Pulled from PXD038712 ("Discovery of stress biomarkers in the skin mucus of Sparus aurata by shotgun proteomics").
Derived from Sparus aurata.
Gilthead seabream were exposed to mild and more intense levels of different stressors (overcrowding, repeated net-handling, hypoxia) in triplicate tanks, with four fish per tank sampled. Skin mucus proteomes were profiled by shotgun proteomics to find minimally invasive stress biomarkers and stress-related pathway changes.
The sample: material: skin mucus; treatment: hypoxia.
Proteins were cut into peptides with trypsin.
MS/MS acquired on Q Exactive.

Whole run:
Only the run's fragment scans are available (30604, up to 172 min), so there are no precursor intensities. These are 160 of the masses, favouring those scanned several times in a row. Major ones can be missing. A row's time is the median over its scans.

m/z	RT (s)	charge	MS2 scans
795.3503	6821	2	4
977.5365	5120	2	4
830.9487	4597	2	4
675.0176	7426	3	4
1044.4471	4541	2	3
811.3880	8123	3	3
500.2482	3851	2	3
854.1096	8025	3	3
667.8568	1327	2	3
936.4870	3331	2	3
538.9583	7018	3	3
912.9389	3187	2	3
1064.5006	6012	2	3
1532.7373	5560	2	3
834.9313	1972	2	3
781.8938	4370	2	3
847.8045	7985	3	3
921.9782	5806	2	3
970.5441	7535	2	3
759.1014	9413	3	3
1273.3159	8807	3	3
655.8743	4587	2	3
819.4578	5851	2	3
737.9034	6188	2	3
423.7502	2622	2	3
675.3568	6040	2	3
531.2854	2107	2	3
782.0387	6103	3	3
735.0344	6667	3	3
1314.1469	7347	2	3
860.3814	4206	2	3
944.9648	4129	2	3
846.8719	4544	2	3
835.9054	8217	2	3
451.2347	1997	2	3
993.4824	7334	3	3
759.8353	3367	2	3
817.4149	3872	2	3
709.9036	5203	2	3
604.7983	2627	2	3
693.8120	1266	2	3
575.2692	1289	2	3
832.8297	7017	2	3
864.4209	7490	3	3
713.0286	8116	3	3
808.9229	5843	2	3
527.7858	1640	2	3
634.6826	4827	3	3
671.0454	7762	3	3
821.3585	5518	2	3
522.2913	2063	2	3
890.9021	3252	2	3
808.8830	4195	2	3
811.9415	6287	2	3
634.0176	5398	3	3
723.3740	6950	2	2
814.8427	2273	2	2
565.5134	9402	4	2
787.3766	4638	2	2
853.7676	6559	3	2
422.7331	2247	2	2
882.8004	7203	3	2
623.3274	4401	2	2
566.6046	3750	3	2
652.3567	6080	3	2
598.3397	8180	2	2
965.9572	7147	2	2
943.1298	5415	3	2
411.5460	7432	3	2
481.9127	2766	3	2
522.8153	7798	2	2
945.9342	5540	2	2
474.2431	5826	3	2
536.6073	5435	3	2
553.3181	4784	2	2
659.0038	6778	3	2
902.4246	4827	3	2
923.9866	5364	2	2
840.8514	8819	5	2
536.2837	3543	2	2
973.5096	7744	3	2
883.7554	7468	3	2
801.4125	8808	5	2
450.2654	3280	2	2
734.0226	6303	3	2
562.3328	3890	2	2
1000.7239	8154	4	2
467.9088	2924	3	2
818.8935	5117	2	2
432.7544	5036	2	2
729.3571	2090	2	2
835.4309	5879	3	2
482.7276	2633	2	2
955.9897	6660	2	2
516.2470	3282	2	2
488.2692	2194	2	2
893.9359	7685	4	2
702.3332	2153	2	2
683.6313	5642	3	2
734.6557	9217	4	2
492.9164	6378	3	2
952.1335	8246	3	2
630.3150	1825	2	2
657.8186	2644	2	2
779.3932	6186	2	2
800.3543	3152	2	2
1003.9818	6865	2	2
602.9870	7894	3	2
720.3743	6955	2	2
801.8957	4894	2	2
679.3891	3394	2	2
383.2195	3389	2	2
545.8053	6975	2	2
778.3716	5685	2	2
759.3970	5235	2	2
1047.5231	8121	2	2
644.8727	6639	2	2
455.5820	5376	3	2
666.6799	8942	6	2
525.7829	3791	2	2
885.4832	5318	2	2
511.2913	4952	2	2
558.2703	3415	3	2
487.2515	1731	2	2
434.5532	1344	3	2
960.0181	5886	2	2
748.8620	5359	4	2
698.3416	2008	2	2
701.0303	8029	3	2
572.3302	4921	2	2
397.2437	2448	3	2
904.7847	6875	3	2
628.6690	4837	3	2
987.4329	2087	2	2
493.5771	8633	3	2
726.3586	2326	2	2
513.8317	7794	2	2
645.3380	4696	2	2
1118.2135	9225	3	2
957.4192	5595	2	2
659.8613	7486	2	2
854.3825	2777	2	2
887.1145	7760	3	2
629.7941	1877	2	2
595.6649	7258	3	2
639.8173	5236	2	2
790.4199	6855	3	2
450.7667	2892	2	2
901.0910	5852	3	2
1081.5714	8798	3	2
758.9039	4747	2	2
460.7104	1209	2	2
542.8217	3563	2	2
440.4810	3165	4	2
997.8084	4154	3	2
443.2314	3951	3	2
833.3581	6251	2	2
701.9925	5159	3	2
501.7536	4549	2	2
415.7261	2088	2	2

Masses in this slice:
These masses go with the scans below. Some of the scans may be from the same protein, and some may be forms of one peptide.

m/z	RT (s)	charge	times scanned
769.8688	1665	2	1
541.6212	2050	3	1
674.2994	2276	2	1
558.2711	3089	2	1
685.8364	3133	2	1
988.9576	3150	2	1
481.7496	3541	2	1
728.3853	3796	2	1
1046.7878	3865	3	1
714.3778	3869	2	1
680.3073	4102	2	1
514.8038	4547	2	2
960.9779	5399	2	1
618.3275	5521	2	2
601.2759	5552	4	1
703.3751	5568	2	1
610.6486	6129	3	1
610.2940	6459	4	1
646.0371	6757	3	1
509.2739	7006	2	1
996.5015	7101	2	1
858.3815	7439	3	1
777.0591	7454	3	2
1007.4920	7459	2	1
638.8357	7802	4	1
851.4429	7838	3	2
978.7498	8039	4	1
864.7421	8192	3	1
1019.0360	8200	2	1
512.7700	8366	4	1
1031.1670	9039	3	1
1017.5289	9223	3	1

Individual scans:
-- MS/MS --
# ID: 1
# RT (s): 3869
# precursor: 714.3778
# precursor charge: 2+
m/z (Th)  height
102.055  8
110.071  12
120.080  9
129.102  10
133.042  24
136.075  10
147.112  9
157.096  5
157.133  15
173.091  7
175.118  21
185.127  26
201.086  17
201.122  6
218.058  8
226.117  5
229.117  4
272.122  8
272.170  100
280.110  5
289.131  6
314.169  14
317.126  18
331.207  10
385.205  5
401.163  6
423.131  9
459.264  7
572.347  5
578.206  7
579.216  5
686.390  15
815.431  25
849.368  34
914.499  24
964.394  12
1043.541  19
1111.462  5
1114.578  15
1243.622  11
Assignment: IAEAEVENLQGVR (99%)
From: ubiquitinyl hydrolase 1 (OTUD6B, A0A671V0P8)
Ion assignments: 185.127 (b2); 815.431 (y7); 914.499 (y8); 175.118 (y1); 1043.541 (y9); 157.133 (a2); 1114.578 (y10); 686.390 (y6); 314.169 (b3); 1243.622 (y11); 331.207 (y3); 272.122 (internal AEA); 102.055 (Imm-E); 459.264 (y4); 401.163 (internal AEAE); 572.347 (y5); 385.205 (b4)
Probable co-eluting peptide: VGC[+57.0215]FDPYSDDPR, charge 2, m/z 714.30; its peaks: 157.096 (b2); 272.170 (y2); 317.126 (b3); 579.216 (b5); 849.368 (y7); 964.394 (y8); 1111.462 (y9)

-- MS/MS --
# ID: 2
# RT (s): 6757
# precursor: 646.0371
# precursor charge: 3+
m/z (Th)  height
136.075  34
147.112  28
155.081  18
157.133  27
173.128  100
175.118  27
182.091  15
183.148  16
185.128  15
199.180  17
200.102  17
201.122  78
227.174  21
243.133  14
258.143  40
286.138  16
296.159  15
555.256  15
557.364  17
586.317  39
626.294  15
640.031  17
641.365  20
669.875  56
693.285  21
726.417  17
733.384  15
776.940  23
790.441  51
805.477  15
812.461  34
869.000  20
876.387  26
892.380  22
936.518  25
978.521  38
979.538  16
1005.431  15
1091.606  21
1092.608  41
Assignment: QALATIGPISVGIDATRPR (90%)
From: Cathepsin S (CTSS, A0A671VI60)
Ion assignments: 669.875 (y13^2); 812.461 (y16^2); 175.118 (y1); 776.940 (y15^2); 1091.606 (b12-NH3); 641.365 (y12^2); 869.000 (y17^2); 200.102 (b2); 640.031 (prec-H2O^3); 726.417 (y14^2); 286.138 (internal GID); 182.091 (b2-H2O); 296.159 (b3-NH3)

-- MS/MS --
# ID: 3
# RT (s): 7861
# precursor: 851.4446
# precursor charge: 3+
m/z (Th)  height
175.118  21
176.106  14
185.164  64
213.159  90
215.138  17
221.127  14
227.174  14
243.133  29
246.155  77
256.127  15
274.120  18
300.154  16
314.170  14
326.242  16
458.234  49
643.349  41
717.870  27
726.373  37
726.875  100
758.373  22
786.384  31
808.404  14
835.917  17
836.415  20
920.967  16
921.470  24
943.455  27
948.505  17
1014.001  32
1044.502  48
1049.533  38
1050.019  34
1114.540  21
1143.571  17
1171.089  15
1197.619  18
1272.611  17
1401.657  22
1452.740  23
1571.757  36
Assignment: VLLEAGEGLVGLEEVTGQDGKPDAR (99%)
From: Dipeptidyl peptidase 3 (DPP3, A0A671VIP8)
Ion assignments: 213.159 (b2); 246.155 (y2); 185.164 (a2); 458.234 (y4); 1044.502 (y10); 643.349 (y6); 1571.757 (y15); 1014.001 (y20^2); 786.384 (y15^2); 243.133 (internal LE); 943.455 (y9); 921.470 (y18^2 iso1); 1401.657 (y13); 758.373 (y7); 175.118 (y1); 836.415 (y16^2 iso1); 1143.571 (y11); 835.917 (y16^2); 215.138 (internal LE-CO); 1272.611 (y12); 300.154 (internal EGL); 920.967 (y18^2); 326.242 (b3); 314.170 (internal LEA); 227.174 (internal LL)

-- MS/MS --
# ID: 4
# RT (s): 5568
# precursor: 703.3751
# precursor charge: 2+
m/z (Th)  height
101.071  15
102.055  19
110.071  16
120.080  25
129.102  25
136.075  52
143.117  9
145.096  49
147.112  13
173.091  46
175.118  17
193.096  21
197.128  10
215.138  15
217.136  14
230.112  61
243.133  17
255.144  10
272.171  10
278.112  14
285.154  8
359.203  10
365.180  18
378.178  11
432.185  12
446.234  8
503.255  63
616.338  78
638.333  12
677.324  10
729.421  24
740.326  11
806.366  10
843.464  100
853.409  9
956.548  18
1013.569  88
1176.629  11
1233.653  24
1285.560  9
Assignment: TAGYGINILGSSPR (99%)
From: Complement component C9 (c9, A0A671XHX8)
Ion assignments: 843.464 (y8); 1013.569 (y10); 616.338 (y6); 503.255 (y5); 230.112 (b3); 136.075 (Imm-Y); 145.096 (a2); 173.091 (b2); 1233.653 (y12); 729.421 (y7); 956.548 (y9); 175.118 (y1); 278.112 (internal GYG); 432.185 (b5-H2O); 1176.629 (y11); 359.203 (y3); 677.324 (b7); 255.144 (y2-NH3); 272.171 (y2); 285.154 (internal GIN); 446.234 (y4)

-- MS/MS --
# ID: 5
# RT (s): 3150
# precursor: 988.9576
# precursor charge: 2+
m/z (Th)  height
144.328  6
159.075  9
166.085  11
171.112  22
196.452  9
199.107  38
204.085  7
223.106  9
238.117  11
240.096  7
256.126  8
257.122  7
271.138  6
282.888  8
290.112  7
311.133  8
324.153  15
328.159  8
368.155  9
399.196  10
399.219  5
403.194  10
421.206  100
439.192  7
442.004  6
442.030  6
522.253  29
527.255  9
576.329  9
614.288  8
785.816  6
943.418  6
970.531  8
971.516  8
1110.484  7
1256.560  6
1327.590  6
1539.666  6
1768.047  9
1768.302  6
Assignment: AAQQGASSGGQGQQAQTPTGF (99%)
From: Casein kinase I isoform alpha (CSNK1A1, A0A671VMJ9)
Ion assignments: 421.206 (y4); 199.107 (internal TP); 522.253 (y5); 171.112 (internal TP-CO); 324.153 (y3); 166.085 (y1); 238.117 (internal PTG-H2O); 399.196 (b4); 403.194 (y4-H2O); 223.106 (y2); 527.255 (b6); 159.075 (internal AS); 614.288 (b7); 256.126 (internal PTG); 328.159 (internal AQQ); 439.192 (b5-NH3); 1110.484 (b13-H2O); 257.122 (internal QQ); 1539.666 (b17-NH3); 1327.590 (b15); 271.138 (b3); 943.418 (b11); 1256.560 (b14)

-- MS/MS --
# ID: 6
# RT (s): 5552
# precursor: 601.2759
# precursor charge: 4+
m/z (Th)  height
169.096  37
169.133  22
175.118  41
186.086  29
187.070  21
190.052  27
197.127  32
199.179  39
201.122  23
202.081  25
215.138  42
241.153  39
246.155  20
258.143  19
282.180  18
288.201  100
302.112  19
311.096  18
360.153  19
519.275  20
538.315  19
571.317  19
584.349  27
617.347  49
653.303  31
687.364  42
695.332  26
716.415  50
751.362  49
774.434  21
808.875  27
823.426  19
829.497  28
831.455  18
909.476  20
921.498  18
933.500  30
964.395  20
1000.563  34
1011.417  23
Assignment: ADGQVWEDPVESEHKYEDLR (90%)
From: Epidermal growth factor receptor kinase substrate 8-like protein 1 (LOC115571062, A0A671W3Y2)
Ion assignments: 288.201 (y2); 751.362 (y12^2); 175.118 (y1); 653.303 (y10^2); 808.875 (y13^2); 695.332 (y5); 187.070 (b2); 823.426 (y6)

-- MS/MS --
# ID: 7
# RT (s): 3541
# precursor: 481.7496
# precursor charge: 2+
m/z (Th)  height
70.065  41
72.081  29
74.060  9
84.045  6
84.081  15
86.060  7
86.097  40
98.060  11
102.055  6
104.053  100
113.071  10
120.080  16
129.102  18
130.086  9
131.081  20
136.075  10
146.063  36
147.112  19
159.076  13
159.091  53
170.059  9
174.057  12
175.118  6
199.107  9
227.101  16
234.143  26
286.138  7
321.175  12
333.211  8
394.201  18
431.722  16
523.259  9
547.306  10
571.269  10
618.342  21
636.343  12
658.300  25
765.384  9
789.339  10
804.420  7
Assignment: GTWADVVSK (99%)
From: Clustered mitochondria protein homolog (si:ch211-166a6.5, A0A671VX12)
Ion assignments: 159.091 (Imm-W); 72.081 (Imm-V); 234.143 (y2); 618.342 (y6); 131.081 (a2); 147.112 (y1); 129.102 (y1-H2O); 394.201 (y7-NH3^2); 84.081 (Imm-K-NH3); 159.076 (b2); 547.306 (y5); 130.086 (y1-NH3); 74.060 (Imm-T); 333.211 (y3); 286.138 (internal ADV); 804.420 (y7)

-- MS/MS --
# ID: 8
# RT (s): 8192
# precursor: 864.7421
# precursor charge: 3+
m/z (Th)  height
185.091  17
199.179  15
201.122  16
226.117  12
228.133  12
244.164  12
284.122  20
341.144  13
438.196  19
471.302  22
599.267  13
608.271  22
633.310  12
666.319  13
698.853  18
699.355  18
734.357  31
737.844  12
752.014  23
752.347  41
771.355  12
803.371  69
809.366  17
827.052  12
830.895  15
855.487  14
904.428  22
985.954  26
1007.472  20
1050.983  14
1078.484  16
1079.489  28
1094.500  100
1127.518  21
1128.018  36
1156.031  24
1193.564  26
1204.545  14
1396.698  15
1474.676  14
Assignment: [+42.0106]-AAPGPGEYFSVGSHVSC[+57.0215]LTC[+57.0215]LGQR (90%)
From: LSM12 homolog b (LSM12, A0A671YF40)
Ion assignments: 1094.500 (y9); 803.371 (y22^3); 1128.018 (y20^2 iso1); 734.357 (y6); 1193.564 (y10); 985.954 (y17^2); 1156.031 (y21^2); 904.428 (y16^2); 1127.518 (y20^2); 284.122 (internal PGE); 1007.472 (y8); 438.196 (internal PGPGE); 185.091 (b2); 830.895 (y15^2); 1204.545 (y22^2); 1474.676 (y13); 341.144 (internal GPGE); 827.052 (y23^3); 633.310 (y5); 226.117 (internal APG); 737.844 (y13^2)

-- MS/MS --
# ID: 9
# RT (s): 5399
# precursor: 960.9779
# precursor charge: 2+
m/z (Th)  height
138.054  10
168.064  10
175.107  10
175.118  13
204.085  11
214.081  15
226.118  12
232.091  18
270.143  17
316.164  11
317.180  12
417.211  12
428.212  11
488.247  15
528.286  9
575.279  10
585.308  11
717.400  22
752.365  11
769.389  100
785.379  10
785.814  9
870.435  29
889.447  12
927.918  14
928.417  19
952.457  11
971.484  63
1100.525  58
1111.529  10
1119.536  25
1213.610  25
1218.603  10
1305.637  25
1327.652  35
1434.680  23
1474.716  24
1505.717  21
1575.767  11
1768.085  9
Assignment: SSGLTFNLETTPSGPQQR as its M+1 isotope (90%)
From: Protein scribble homolog (SCRIB, A0A671XTK5)
Ion assignments: 769.389 (y7); 971.484 (y9); 1100.525 (y10); 1327.652 (y12); 870.435 (y8); 1213.610 (y11); 1474.716 (y13); 232.091 (b3); 214.081 (b3-H2O); 175.118 (y1); 226.118 (internal PQ); 1575.767 (y14); 428.212 (b5-H2O); 752.365 (y7-NH3); 585.308 (y5); 575.279 (b6-H2O); 528.286 (y4)

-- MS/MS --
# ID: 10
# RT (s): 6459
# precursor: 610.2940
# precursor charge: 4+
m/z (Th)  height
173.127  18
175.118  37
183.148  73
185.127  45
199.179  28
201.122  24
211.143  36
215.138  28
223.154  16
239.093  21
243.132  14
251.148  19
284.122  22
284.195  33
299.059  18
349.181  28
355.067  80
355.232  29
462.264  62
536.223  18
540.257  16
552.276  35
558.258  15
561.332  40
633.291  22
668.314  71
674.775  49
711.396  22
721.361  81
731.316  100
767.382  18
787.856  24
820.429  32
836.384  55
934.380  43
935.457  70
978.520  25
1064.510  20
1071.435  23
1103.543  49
Assignment: HIMSAAGVPIIGGYHGEDQSNER (99%)
From: Methylcrotonoyl-CoA carboxylase subunit alpha, mitochondrial (MCCC1, A0A671UIY4)
Ion assignments: 731.316 (y13^2); 668.314 (b7); 836.384 (y15^2); 674.775 (y12^2); 934.380 (y8); 175.118 (y1); 284.195 (internal IIG); 787.856 (y14^2); 1071.435 (y9); 633.291 (y5); 251.148 (b2); 536.223 (y9^2); 767.382 (b8); 540.257 (b5); 223.154 (a2)

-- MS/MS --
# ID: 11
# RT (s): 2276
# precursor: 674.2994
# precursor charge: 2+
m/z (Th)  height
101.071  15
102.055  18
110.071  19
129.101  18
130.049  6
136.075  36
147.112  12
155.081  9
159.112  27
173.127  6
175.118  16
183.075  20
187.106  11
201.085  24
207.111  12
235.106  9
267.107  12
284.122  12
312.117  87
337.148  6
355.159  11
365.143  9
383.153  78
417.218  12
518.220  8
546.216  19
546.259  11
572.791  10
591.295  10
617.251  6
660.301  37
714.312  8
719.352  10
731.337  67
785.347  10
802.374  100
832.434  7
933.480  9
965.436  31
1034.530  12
Assignment: [-17.0265]-QAEAYAANENQR (99%)
From: a variant or close relative of Dipeptidyl peptidase 3 (DPP3, A0A671VIP8)
Ion assignments: 802.374 (y7); 312.117 (b3); 383.153 (b4); 731.337 (y6); 660.301 (y5); 136.075 (Imm-Y); 965.436 (y8); 201.085 (internal AE); 183.075 (b2); 546.216 (b5); 102.055 (Imm-E); 175.118 (y1); 101.071 (Imm-Q); 417.218 (y3); 284.122 (a3); 207.111 (internal AY-CO); 546.259 (y4); 355.159 (a4); 785.347 (y7-NH3); 155.081 (a2); 235.106 (internal AY); 365.143 (b4-H2O); 714.312 (y6-NH3); 518.220 (a5); 617.251 (b6)

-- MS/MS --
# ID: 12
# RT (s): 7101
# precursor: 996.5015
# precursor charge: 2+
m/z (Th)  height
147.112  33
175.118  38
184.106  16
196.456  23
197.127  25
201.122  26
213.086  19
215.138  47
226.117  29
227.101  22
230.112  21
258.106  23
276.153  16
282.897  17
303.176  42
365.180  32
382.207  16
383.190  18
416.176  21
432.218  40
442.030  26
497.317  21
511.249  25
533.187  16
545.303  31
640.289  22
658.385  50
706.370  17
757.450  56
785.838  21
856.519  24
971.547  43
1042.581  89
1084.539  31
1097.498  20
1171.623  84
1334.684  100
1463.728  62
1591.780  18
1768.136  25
Assignment: EIGTQEYEADVVILEQR (99%)
From: RNA helicase (DHX58, A0A671XPU7)
Ion assignments: 1334.684 (y11); 1042.581 (y9); 1171.623 (y10); 1463.728 (y12); 757.450 (y6); 658.385 (y5); 215.138 (a2); 971.547 (y8); 303.176 (y2); 432.218 (y3); 175.118 (y1); 545.303 (y4); 511.249 (b5-H2O); 856.519 (y7); 258.106 (internal QE); 640.289 (b6-H2O); 416.176 (internal GTQE); 230.112 (internal TQ); 1591.780 (y13); 383.190 (b4-H2O)

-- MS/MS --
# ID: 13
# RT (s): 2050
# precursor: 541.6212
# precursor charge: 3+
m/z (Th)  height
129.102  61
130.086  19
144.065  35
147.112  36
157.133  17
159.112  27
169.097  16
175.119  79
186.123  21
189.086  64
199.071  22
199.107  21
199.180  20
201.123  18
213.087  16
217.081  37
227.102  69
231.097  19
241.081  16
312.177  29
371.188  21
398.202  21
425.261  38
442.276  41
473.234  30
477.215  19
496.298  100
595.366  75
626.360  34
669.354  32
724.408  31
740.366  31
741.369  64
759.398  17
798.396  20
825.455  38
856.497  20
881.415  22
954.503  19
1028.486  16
Assignment: DTGKAPVETEVAIHR (99%)
From: Small ribosomal subunit protein uS10 (RPS20, A0A671TXT6)
Ion assignments: 496.298 (y4); 175.119 (y1); 595.366 (y5); 189.086 (a2); 825.455 (y7); 425.261 (y3); 217.081 (b2); 669.354 (b7); 724.408 (y6); 473.234 (b5); 312.177 (y2); 199.071 (b2-H2O); 186.123 (internal GK); 798.396 (b8); 231.097 (internal ET); 954.503 (y8); 213.087 (internal ET-H2O); 1028.486 (b10); 169.097 (internal AP)

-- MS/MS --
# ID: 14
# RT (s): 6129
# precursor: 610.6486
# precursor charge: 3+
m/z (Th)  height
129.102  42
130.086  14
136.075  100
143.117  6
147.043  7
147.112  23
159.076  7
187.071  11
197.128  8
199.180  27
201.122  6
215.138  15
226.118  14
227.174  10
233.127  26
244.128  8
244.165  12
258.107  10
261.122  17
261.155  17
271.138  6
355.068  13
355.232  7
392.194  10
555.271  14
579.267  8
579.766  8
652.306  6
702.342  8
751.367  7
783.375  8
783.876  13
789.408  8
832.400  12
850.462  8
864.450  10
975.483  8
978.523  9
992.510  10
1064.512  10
Assignment: DAAVNGVVDSITANGVAKE (60%); else SLRQKTGDGTM[+15.9949]TYLNK as its M+1 isotope (10%)
More than one peptide fits the precursor and some of the fragments.
From: Clustered mitochondria protein homolog (si:ch211-166a6.5, A0A671VX12), if the peptide is right
Ion assignments for the first candidate: 187.071 (b2); 258.107 (b3); 789.408 (y8); 159.076 (a2)

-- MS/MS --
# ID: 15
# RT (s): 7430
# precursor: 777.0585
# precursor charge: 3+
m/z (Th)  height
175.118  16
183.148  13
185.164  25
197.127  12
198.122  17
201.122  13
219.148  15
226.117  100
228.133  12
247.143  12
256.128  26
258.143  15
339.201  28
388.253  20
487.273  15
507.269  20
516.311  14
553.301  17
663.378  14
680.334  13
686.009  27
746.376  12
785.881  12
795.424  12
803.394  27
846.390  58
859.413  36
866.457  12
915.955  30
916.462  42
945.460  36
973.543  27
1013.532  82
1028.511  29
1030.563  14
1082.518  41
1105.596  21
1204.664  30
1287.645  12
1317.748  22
Assignment: SSVPQIFFNNIHVGGNDDLQK (90%)
From: Zgc:152951 (zgc:152951, A0A671XD13)
Ion assignments: 846.390 (y8); 916.462 (y16^2 iso1); 1082.518 (y10); 859.413 (y15^2); 945.460 (y9); 915.955 (y16^2); 1028.511 (y18^2); 339.201 (internal PQI); 686.009 (y18^3); 256.128 (b3-H2O); 388.253 (y3); 258.143 (y2-NH3); 785.881 (y14^2)
Probable co-eluting peptide: IVGLDQVSTGENSGPVNFGAAGLK, charge 3, m/z 777.40; its peaks: 516.311 (y6); 663.378 (y7); 973.543 (y10); 1030.563 (y11)

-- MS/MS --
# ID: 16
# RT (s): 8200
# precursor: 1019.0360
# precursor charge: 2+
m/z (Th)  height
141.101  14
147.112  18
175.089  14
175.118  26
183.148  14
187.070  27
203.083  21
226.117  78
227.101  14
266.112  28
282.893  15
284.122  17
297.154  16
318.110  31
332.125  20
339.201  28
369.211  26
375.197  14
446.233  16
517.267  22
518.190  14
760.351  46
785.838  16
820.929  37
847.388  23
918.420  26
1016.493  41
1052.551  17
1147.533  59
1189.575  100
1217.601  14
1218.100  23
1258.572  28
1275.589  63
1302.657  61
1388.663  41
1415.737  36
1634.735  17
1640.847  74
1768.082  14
Assignment: EGPLPQILGLTASPGTGGESR (99%)
From: RNA helicase (DHX58, A0A671XPU7)
Ion assignments: 1189.575 (y13); 226.117 (internal PQ); 1640.847 (y17); 1302.657 (y14); 760.351 (y8); 820.929 (y17^2); 1415.737 (y15); 266.112 (b3-H2O); 339.201 (internal LPQ); 187.070 (b2); 918.420 (y10); 175.118 (y1); 847.388 (y9); 284.122 (b3)

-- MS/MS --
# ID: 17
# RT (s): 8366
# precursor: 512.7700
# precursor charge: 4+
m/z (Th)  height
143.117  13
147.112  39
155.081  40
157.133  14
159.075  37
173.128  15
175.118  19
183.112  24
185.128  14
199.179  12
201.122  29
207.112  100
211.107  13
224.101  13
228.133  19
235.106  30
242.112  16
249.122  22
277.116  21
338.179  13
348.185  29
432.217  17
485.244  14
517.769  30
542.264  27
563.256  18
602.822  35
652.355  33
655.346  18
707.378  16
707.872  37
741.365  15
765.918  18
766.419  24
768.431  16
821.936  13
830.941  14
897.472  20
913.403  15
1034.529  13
Assignment: GPSFEVQVGLHELLGHGSGK (99%)
From: Dipeptidyl peptidase 3 (DPP3, A0A671VIP8)
Ion assignments: 207.112 (internal SF-CO); 155.081 (b2); 147.112 (y1); 707.872 (y14-NH3^2); 602.822 (y12^2); 652.355 (y13^2); 517.769 (y10^2); 235.106 (internal SF); 348.185 (y4); 542.264 (y6); 766.419 (y15^2 iso1); 249.122 (internal FE-CO); 277.116 (internal FE); 897.472 (y9); 228.133 (internal VQ); 765.918 (y15^2); 655.346 (y7); 768.431 (y8); 242.112 (b3); 707.378 (y14-H2O^2); 485.244 (y5); 1034.529 (y10); 224.101 (b3-H2O)

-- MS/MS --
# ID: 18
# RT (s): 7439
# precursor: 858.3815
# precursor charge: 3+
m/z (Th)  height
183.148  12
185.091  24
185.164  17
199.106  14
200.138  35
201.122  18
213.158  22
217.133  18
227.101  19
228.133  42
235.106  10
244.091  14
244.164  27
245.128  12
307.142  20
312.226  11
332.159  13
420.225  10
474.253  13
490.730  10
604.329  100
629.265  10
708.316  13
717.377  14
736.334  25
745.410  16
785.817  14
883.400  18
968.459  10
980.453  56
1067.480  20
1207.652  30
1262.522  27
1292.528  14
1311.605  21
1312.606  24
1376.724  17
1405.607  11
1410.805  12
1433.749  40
Assignment: HTQDFTQTSTDPFSPFGSSSGWR (90%)
From: Methylcrotonoyl-CoA carboxylase subunit alpha, mitochondrial (MCCC1, A0A671UIY4)
Ion assignments: 980.453 (y9); 1262.522 (b11); 736.334 (y7); 1312.606 (y12 iso1); 1311.605 (y12); 1067.480 (y10); 883.400 (y8); 332.159 (internal PFS); 629.265 (b5); 490.730 (y9^2)

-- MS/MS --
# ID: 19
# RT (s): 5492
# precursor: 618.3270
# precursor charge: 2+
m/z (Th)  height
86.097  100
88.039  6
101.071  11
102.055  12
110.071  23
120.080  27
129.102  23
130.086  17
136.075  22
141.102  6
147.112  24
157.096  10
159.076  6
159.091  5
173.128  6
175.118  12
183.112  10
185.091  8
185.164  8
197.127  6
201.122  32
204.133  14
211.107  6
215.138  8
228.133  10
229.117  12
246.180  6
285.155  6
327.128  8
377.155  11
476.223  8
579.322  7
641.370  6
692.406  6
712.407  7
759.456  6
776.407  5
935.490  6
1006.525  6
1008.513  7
Assignment: LNGQDYWLVK (90%)
From: Cathepsin S (CTSS, A0A671VI60)
Ion assignments: 86.097 (Imm-L/I); 147.112 (y1); 129.102 (y1-H2O); 136.075 (Imm-Y); 130.086 (y1-NH3); 101.071 (Imm-Q); 228.133 (b2); 1008.513 (y8); 211.107 (b2-NH3); 246.180 (y2); 88.039 (Imm-D); 285.155 (b3); 159.091 (Imm-W)

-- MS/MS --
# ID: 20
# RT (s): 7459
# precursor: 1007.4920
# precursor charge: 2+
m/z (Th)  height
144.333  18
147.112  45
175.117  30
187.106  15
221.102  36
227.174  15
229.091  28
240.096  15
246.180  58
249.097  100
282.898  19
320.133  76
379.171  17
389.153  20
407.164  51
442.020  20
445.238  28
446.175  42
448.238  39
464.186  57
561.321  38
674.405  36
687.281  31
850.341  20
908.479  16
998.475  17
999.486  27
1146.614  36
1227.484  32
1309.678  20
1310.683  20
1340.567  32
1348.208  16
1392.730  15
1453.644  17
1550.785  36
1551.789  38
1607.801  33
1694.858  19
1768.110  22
Assignment: unknown

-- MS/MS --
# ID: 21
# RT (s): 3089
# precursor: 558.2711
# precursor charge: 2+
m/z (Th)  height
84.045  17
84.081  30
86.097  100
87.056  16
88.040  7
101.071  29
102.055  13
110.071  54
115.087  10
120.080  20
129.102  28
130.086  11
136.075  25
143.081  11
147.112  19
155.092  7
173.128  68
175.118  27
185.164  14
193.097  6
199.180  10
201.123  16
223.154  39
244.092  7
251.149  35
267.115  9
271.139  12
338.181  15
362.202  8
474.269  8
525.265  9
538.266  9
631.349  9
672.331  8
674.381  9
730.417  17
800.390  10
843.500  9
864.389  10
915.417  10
Assignment: SLNEFYNTK (99%)
From: RNA helicase (DHX58, A0A671XPU7)
Ion assignments: 86.097 (Imm-L/I); 173.128 (a2); 84.081 (Imm-K-NH3); 129.102 (y1-H2O); 136.075 (Imm-Y); 120.080 (Imm-F); 147.112 (y1); 84.045 (Imm-E-H2O); 201.123 (b2); 87.056 (Imm-N); 102.055 (Imm-E); 130.086 (y1-NH3); 915.417 (y7); 525.265 (y4); 362.202 (y3); 672.331 (y5)

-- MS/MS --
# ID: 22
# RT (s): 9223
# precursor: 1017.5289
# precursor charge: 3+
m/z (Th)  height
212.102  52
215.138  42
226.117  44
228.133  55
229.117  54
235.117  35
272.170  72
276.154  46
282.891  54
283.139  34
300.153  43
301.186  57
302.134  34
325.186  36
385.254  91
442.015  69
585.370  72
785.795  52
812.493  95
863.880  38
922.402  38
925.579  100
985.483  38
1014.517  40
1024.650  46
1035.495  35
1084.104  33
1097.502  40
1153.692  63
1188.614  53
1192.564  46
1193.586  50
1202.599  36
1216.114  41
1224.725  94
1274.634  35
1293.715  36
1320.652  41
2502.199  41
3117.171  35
Assignment: no peptide assigned

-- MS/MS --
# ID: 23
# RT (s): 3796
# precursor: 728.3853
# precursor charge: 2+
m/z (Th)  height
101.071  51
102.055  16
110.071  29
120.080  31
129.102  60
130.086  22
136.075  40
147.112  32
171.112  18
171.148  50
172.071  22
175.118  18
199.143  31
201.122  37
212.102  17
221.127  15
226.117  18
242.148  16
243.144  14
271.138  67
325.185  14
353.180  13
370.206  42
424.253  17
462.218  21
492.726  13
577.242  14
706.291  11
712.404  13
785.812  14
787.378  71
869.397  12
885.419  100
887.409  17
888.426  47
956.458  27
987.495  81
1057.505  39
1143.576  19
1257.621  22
Assignment: VVNGVVTPLDEGEK (99%)
From: Clustered mitochondria protein homolog (si:ch211-166a6.5, A0A671VX12)
Ion assignments: 987.495 (y9); 787.378 (y7); 271.138 (internal VNG); 129.102 (y1-H2O); 171.148 (a2); 888.426 (y8); 370.206 (b4); 147.112 (y1); 199.143 (b2); 1257.621 (y12); 130.086 (y1-NH3); 462.218 (y4); 1143.576 (y11); 102.055 (Imm-E); 577.242 (y5); 353.180 (b4-NH3)

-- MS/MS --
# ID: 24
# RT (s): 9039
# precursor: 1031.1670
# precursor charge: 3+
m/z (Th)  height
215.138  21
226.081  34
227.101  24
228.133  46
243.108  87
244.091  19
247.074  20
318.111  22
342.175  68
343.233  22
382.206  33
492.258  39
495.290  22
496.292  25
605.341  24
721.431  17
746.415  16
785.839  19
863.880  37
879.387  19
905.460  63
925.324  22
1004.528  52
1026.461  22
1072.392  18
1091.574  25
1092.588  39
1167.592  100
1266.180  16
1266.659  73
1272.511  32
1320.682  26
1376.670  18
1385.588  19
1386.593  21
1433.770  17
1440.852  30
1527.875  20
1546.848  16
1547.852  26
Assignment: NQVLSIFGHDGQDAEDVVYVNWLSMVR (90%)
From: Dipeptidyl peptidase 3 (DPP3, A0A671VIP8)
Ion assignments: 1167.592 (y9); 243.108 (b2); 1266.659 (y10); 342.175 (b3); 905.460 (y7); 1004.528 (y8); 228.133 (internal QV); 492.258 (y4); 863.880 (b16^2); 226.081 (b2-NH3); 605.341 (y5); 244.091 (internal QD)

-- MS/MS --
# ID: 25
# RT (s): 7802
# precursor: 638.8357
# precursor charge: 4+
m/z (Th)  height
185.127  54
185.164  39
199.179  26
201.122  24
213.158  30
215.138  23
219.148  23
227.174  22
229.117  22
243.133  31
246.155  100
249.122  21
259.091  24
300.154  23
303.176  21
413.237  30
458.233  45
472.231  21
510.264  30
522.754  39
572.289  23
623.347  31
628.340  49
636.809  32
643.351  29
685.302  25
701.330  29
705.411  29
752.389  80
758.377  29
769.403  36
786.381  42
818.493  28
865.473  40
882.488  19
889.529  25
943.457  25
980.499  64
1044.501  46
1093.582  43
Same neutral mass as scan 3, at another charge. Shared peaks include scan 3's b2, y2, y4, y6, y7, y9, y10 and y15^2.
Assignment: VLLEAGEGLVGLEEVTGQDGKPDAR (99%)
From: Dipeptidyl peptidase 3 (DPP3, A0A671VIP8)
Ion assignments: 246.155 (y2); 1044.501 (y10); 458.233 (y4); 786.381 (y15^2); 185.164 (a2); 522.754 (y10^2); 769.403 (b8); 636.809 (y12^2); 243.133 (internal LE); 213.158 (b2); 758.377 (y7); 643.351 (y6); 701.330 (y13^2); 199.179 (internal LL-CO); 943.457 (y9); 259.091 (internal EE); 201.122 (internal VT); 572.289 (y11^2); 300.154 (internal EGL); 215.138 (internal LE-CO); 227.174 (internal LL); 229.117 (internal EV); 472.231 (y9^2); 882.488 (b9)

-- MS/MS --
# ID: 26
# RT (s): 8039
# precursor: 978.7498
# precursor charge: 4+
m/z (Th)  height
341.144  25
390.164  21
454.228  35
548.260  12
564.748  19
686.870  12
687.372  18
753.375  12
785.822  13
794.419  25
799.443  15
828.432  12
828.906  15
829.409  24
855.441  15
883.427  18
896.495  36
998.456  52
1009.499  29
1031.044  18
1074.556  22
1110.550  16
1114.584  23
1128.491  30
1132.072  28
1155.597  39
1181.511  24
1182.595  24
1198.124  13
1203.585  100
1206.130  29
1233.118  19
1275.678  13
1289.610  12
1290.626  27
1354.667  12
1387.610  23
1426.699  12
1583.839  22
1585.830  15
Assignment: LPQGGGEMIDPYEIPSPPIQHAPNPPPANPPPYPGLR as its M+1 isotope (90%)
From: Epidermal growth factor receptor kinase substrate 8-like protein 1 (LOC115571062, A0A671W3Y2)
Ion assignments: 998.456 (b10); 896.495 (y8); 1206.130 (y23^2); 1387.610 (b13); 1583.839 (y15); 390.164 (internal PYE); 883.427 (b9); 687.372 (y13^2 iso1); 799.443 (y7); 855.441 (a9); 1275.678 (y12); 686.870 (y13^2)

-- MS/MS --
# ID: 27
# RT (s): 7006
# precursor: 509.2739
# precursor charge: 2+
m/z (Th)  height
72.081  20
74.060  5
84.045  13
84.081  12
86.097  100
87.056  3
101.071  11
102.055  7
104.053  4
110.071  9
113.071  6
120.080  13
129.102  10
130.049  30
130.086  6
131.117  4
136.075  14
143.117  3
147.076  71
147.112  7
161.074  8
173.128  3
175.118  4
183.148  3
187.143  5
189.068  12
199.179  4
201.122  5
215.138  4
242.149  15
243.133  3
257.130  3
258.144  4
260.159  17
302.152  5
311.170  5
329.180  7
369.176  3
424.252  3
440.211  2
Assignment: GMLQSIGALQ (90%)
From: Glutaredoxin (thioltransferase) (GLRX, A0A671U4I7)
Ion assignments: 86.097 (Imm-L/I); 147.076 (y1); 130.049 (y1-NH3); 260.159 (y2); 242.149 (y2-H2O); 84.045 (Imm-Q-NH3); 189.068 (b2); 101.071 (Imm-Q); 161.074 (a2); 329.180 (internal LQS); 311.170 (internal LQS-H2O); 302.152 (b3); 201.122 (internal SI); 104.053 (Imm-M); 258.144 (internal SIG); 173.128 (internal SI-CO); 243.133 (y2-NH3)

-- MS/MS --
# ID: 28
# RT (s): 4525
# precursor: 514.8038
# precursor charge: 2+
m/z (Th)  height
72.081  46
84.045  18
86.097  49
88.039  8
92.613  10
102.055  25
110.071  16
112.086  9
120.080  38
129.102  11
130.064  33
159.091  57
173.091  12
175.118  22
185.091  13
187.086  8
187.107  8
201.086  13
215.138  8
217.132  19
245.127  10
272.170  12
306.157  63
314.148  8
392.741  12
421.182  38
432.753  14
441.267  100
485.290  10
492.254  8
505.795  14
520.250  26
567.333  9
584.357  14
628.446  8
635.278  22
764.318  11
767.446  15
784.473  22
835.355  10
Assignment: unassigned

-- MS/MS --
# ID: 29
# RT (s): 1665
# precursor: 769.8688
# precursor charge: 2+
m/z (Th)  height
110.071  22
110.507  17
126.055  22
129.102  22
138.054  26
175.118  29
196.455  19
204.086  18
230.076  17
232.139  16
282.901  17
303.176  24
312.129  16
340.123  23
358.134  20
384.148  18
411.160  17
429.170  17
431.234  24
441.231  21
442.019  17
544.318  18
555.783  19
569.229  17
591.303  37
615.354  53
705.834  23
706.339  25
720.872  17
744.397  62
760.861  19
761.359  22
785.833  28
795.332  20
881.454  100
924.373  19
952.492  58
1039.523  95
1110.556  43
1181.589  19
Assignment: GAGGDAASAHEALQAGR (99%)
From: Trafficking protein particle complex subunit 11 (TRAPPC11, A0A671V6Y8)
Ion assignments: 881.454 (y8); 1039.523 (y10); 744.397 (y7); 952.492 (y9); 615.354 (y6); 1110.556 (y11); 591.303 (y12^2); 175.118 (y1); 706.339 (y15^2 iso1); 303.176 (y3); 431.234 (y4); 340.123 (b5-H2O); 705.834 (y15^2); 110.071 (Imm-H); 761.359 (prec-H2O^2 iso1); 441.231 (y8^2); 358.134 (b5); 795.332 (b10); 760.861 (prec-H2O^2); 555.783 (y11^2); 924.373 (b11); 1181.589 (y12); 544.318 (y5); 230.076 (internal GGD); 411.160 (b6-H2O); 569.229 (b8-H2O); 429.170 (b6); 232.139 (y2)

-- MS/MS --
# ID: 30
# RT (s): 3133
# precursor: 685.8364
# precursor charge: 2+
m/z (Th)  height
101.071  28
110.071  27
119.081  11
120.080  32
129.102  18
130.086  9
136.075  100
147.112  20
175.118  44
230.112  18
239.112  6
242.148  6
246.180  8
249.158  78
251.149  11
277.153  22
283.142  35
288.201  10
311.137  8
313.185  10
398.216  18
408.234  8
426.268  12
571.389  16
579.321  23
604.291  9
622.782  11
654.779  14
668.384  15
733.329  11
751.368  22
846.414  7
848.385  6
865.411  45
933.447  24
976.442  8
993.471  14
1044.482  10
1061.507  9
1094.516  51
Assignment: YITQNGDYQLR (99%)
From: AP-1 complex subunit mu-1 (AP1M1, A0A671YX70)
Ion assignments: 136.075 (Imm-Y); 249.158 (a2); 1094.516 (y9); 865.411 (y7); 175.118 (y1); 101.071 (Imm-Q); 579.321 (y4); 277.153 (b2); 751.368 (y6); 230.112 (internal TQ); 993.471 (y8); 288.201 (y2); 976.442 (y8-NH3); 242.148 (internal QL); 848.385 (y7-NH3)
Probable co-eluting peptide: FYQSLEENDVK, charge 2, m/z 686.32; its peaks: 147.112 (y1); 246.180 (y2); 311.137 (b2); 604.291 (y5); 733.329 (y6); 846.414 (y7); 933.447 (y8); 1061.507 (y9)

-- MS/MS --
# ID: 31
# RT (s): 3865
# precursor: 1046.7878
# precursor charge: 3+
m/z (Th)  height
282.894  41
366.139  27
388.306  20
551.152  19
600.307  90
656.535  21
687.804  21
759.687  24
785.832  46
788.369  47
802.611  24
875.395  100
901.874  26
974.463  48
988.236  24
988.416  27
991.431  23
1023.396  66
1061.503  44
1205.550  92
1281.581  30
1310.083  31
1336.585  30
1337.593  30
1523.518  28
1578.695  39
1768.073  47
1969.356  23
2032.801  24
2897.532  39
Assignment: YDDQSEERPPSNAANQMGSSVSGMPAAEGR (90%)
From: Nuclear receptor corepressor 2 (NCOR2, A0A671TIC4)
Ion assignments: 875.395 (y9); 1205.550 (y13); 600.307 (y6); 1023.396 (b8); 974.463 (y10); 788.369 (y8); 1061.503 (y11); 1578.695 (y16); 1337.593 (y14 iso1); 1336.585 (y14); 901.874 (b16^2)

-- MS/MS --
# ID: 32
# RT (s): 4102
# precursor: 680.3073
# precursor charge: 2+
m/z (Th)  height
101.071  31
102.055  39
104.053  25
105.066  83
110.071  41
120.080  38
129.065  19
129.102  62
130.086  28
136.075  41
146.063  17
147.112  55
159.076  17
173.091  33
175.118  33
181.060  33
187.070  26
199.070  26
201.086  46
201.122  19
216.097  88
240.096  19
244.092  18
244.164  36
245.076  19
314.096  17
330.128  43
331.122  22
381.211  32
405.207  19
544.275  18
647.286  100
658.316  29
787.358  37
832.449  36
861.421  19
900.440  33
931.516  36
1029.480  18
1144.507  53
Assignment: SQDELENYSFK (99%)
From: Epidermal growth factor receptor kinase substrate 8-like protein 1 (LOC115571062, A0A671W3Y2)
Ion assignments: 216.097 (b2); 129.102 (y1-H2O); 147.112 (y1); 1144.507 (y9); 136.075 (Imm-Y); 102.055 (Imm-E); 120.080 (Imm-F); 787.358 (y6); 900.440 (y7); 381.211 (y3); 101.071 (Imm-Q); 658.316 (y5); 130.086 (y1-NH3); 199.070 (b2-NH3); 331.122 (b3); 1029.480 (y8); 544.275 (y4); 314.096 (b3-NH3)

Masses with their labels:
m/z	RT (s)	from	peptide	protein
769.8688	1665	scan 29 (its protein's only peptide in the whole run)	GAGGDAASAHEALQAGR	TRAPPC11 (rests on one peptide)
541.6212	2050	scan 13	DTGKAPVETEVAIHR	RPS20
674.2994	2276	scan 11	[-17.0265]-QAEAYAANENQR	a variant or close relative of DPP3
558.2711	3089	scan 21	SLNEFYNTK	DHX58
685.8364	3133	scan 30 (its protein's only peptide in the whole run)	YITQNGDYQLR	AP1M1 (rests on one peptide)
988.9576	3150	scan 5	AAQQGASSGGQGQQAQTPTGF	CSNK1A1
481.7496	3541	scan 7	GTWADVVSK	si:ch211-166a6.5
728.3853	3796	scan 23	VVNGVVTPLDEGEK	si:ch211-166a6.5
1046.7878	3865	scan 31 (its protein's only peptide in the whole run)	YDDQSEERPPSNAANQMGSSVSGMPAAEGR	NCOR2 (rests on one peptide)
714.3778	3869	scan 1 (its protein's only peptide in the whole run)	IAEAEVENLQGVR	OTUD6B (rests on one peptide)
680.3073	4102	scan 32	SQDELENYSFK	Epidermal growth factor receptor kinase substrate 8-like protein 1 (A0A671W3Y2)
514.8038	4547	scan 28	unknown	-
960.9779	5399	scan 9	SSGLTFNLETTPSGPQQR as its M+1 isotope	SCRIB
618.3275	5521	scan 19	LNGQDYWLVK	CTSS
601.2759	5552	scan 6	ADGQVWEDPVESEHKYEDLR	Epidermal growth factor receptor kinase substrate 8-like protein 1 (A0A671W3Y2)
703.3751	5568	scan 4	TAGYGINILGSSPR	Complement component C9 (A0A671XHX8)
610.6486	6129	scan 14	DAAVNGVVDSITANGVAKE (uncertain)	si:ch211-166a6.5, if the peptide is right
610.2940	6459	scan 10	HIMSAAGVPIIGGYHGEDQSNER	MCCC1
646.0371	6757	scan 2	QALATIGPISVGIDATRPR	CTSS
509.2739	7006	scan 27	GMLQSIGALQ	GLRX
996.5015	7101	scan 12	EIGTQEYEADVVILEQR	DHX58
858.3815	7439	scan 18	HTQDFTQTSTDPFSPFGSSSGWR	MCCC1
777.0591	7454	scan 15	SSVPQIFFNNIHVGGNDDLQK	Zgc:152951 (A0A671XD13)
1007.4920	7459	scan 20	unknown	-
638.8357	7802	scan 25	VLLEAGEGLVGLEEVTGQDGKPDAR	DPP3
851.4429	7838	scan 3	VLLEAGEGLVGLEEVTGQDGKPDAR	DPP3
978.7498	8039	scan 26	LPQGGGEMIDPYEIPSPPIQHAPNPPPANPPPYPGLR as its M+1 isotope	Epidermal growth factor receptor kinase substrate 8-like protein 1 (A0A671W3Y2)
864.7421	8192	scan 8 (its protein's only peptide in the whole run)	[+42.0106]-AAPGPGEYFSVGSHVSC[+57.0215]LTC[+57.0215]LGQR	LSM12 (rests on one peptide)
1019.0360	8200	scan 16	EGPLPQILGLTASPGTGGESR	DHX58
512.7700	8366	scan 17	GPSFEVQVGLHELLGHGSGK	DPP3
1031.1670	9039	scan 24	NQVLSIFGHDGQDAEDVVYVNWLSMVR	DPP3
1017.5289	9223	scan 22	unknown	-

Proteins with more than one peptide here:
- Scans 2 and 19: 2 peptides of Cathepsin S (CTSS, A0A671VI60). These scans cover residues 261-279 and 309-318 of its 352 residues.
- Scans 3, 11, 17, 24 and 25: 4 peptides of Dipeptidyl peptidase 3 (DPP3, A0A671VIP8) or of its close relatives.
- Scans 6, 26 and 32: 3 peptides of Epidermal growth factor receptor kinase substrate 8-like protein 1 (LOC115571062, A0A671W3Y2). These scans cover residues 62-72, 174-210 and 402-421 of its 703 residues.
- Scans 7 and 23: 2 peptides of Clustered mitochondria protein homolog (si:ch211-166a6.5, A0A671VX12). These scans cover residues 1236-1249 and 1368-1376 of its 1405 residues. Scan 14 may belong here too.
- Scans 10 and 18: 2 peptides of Methylcrotonoyl-CoA carboxylase subunit alpha, mitochondrial (MCCC1, A0A671UIY4). These scans cover residues 171-193 and 525-547 of its 733 residues.
- Scans 12, 16 and 21: 3 peptides of RNA helicase (DHX58, A0A671XPU7). These scans cover residues 189-209, 285-301 and 338-346 of its 709 residues.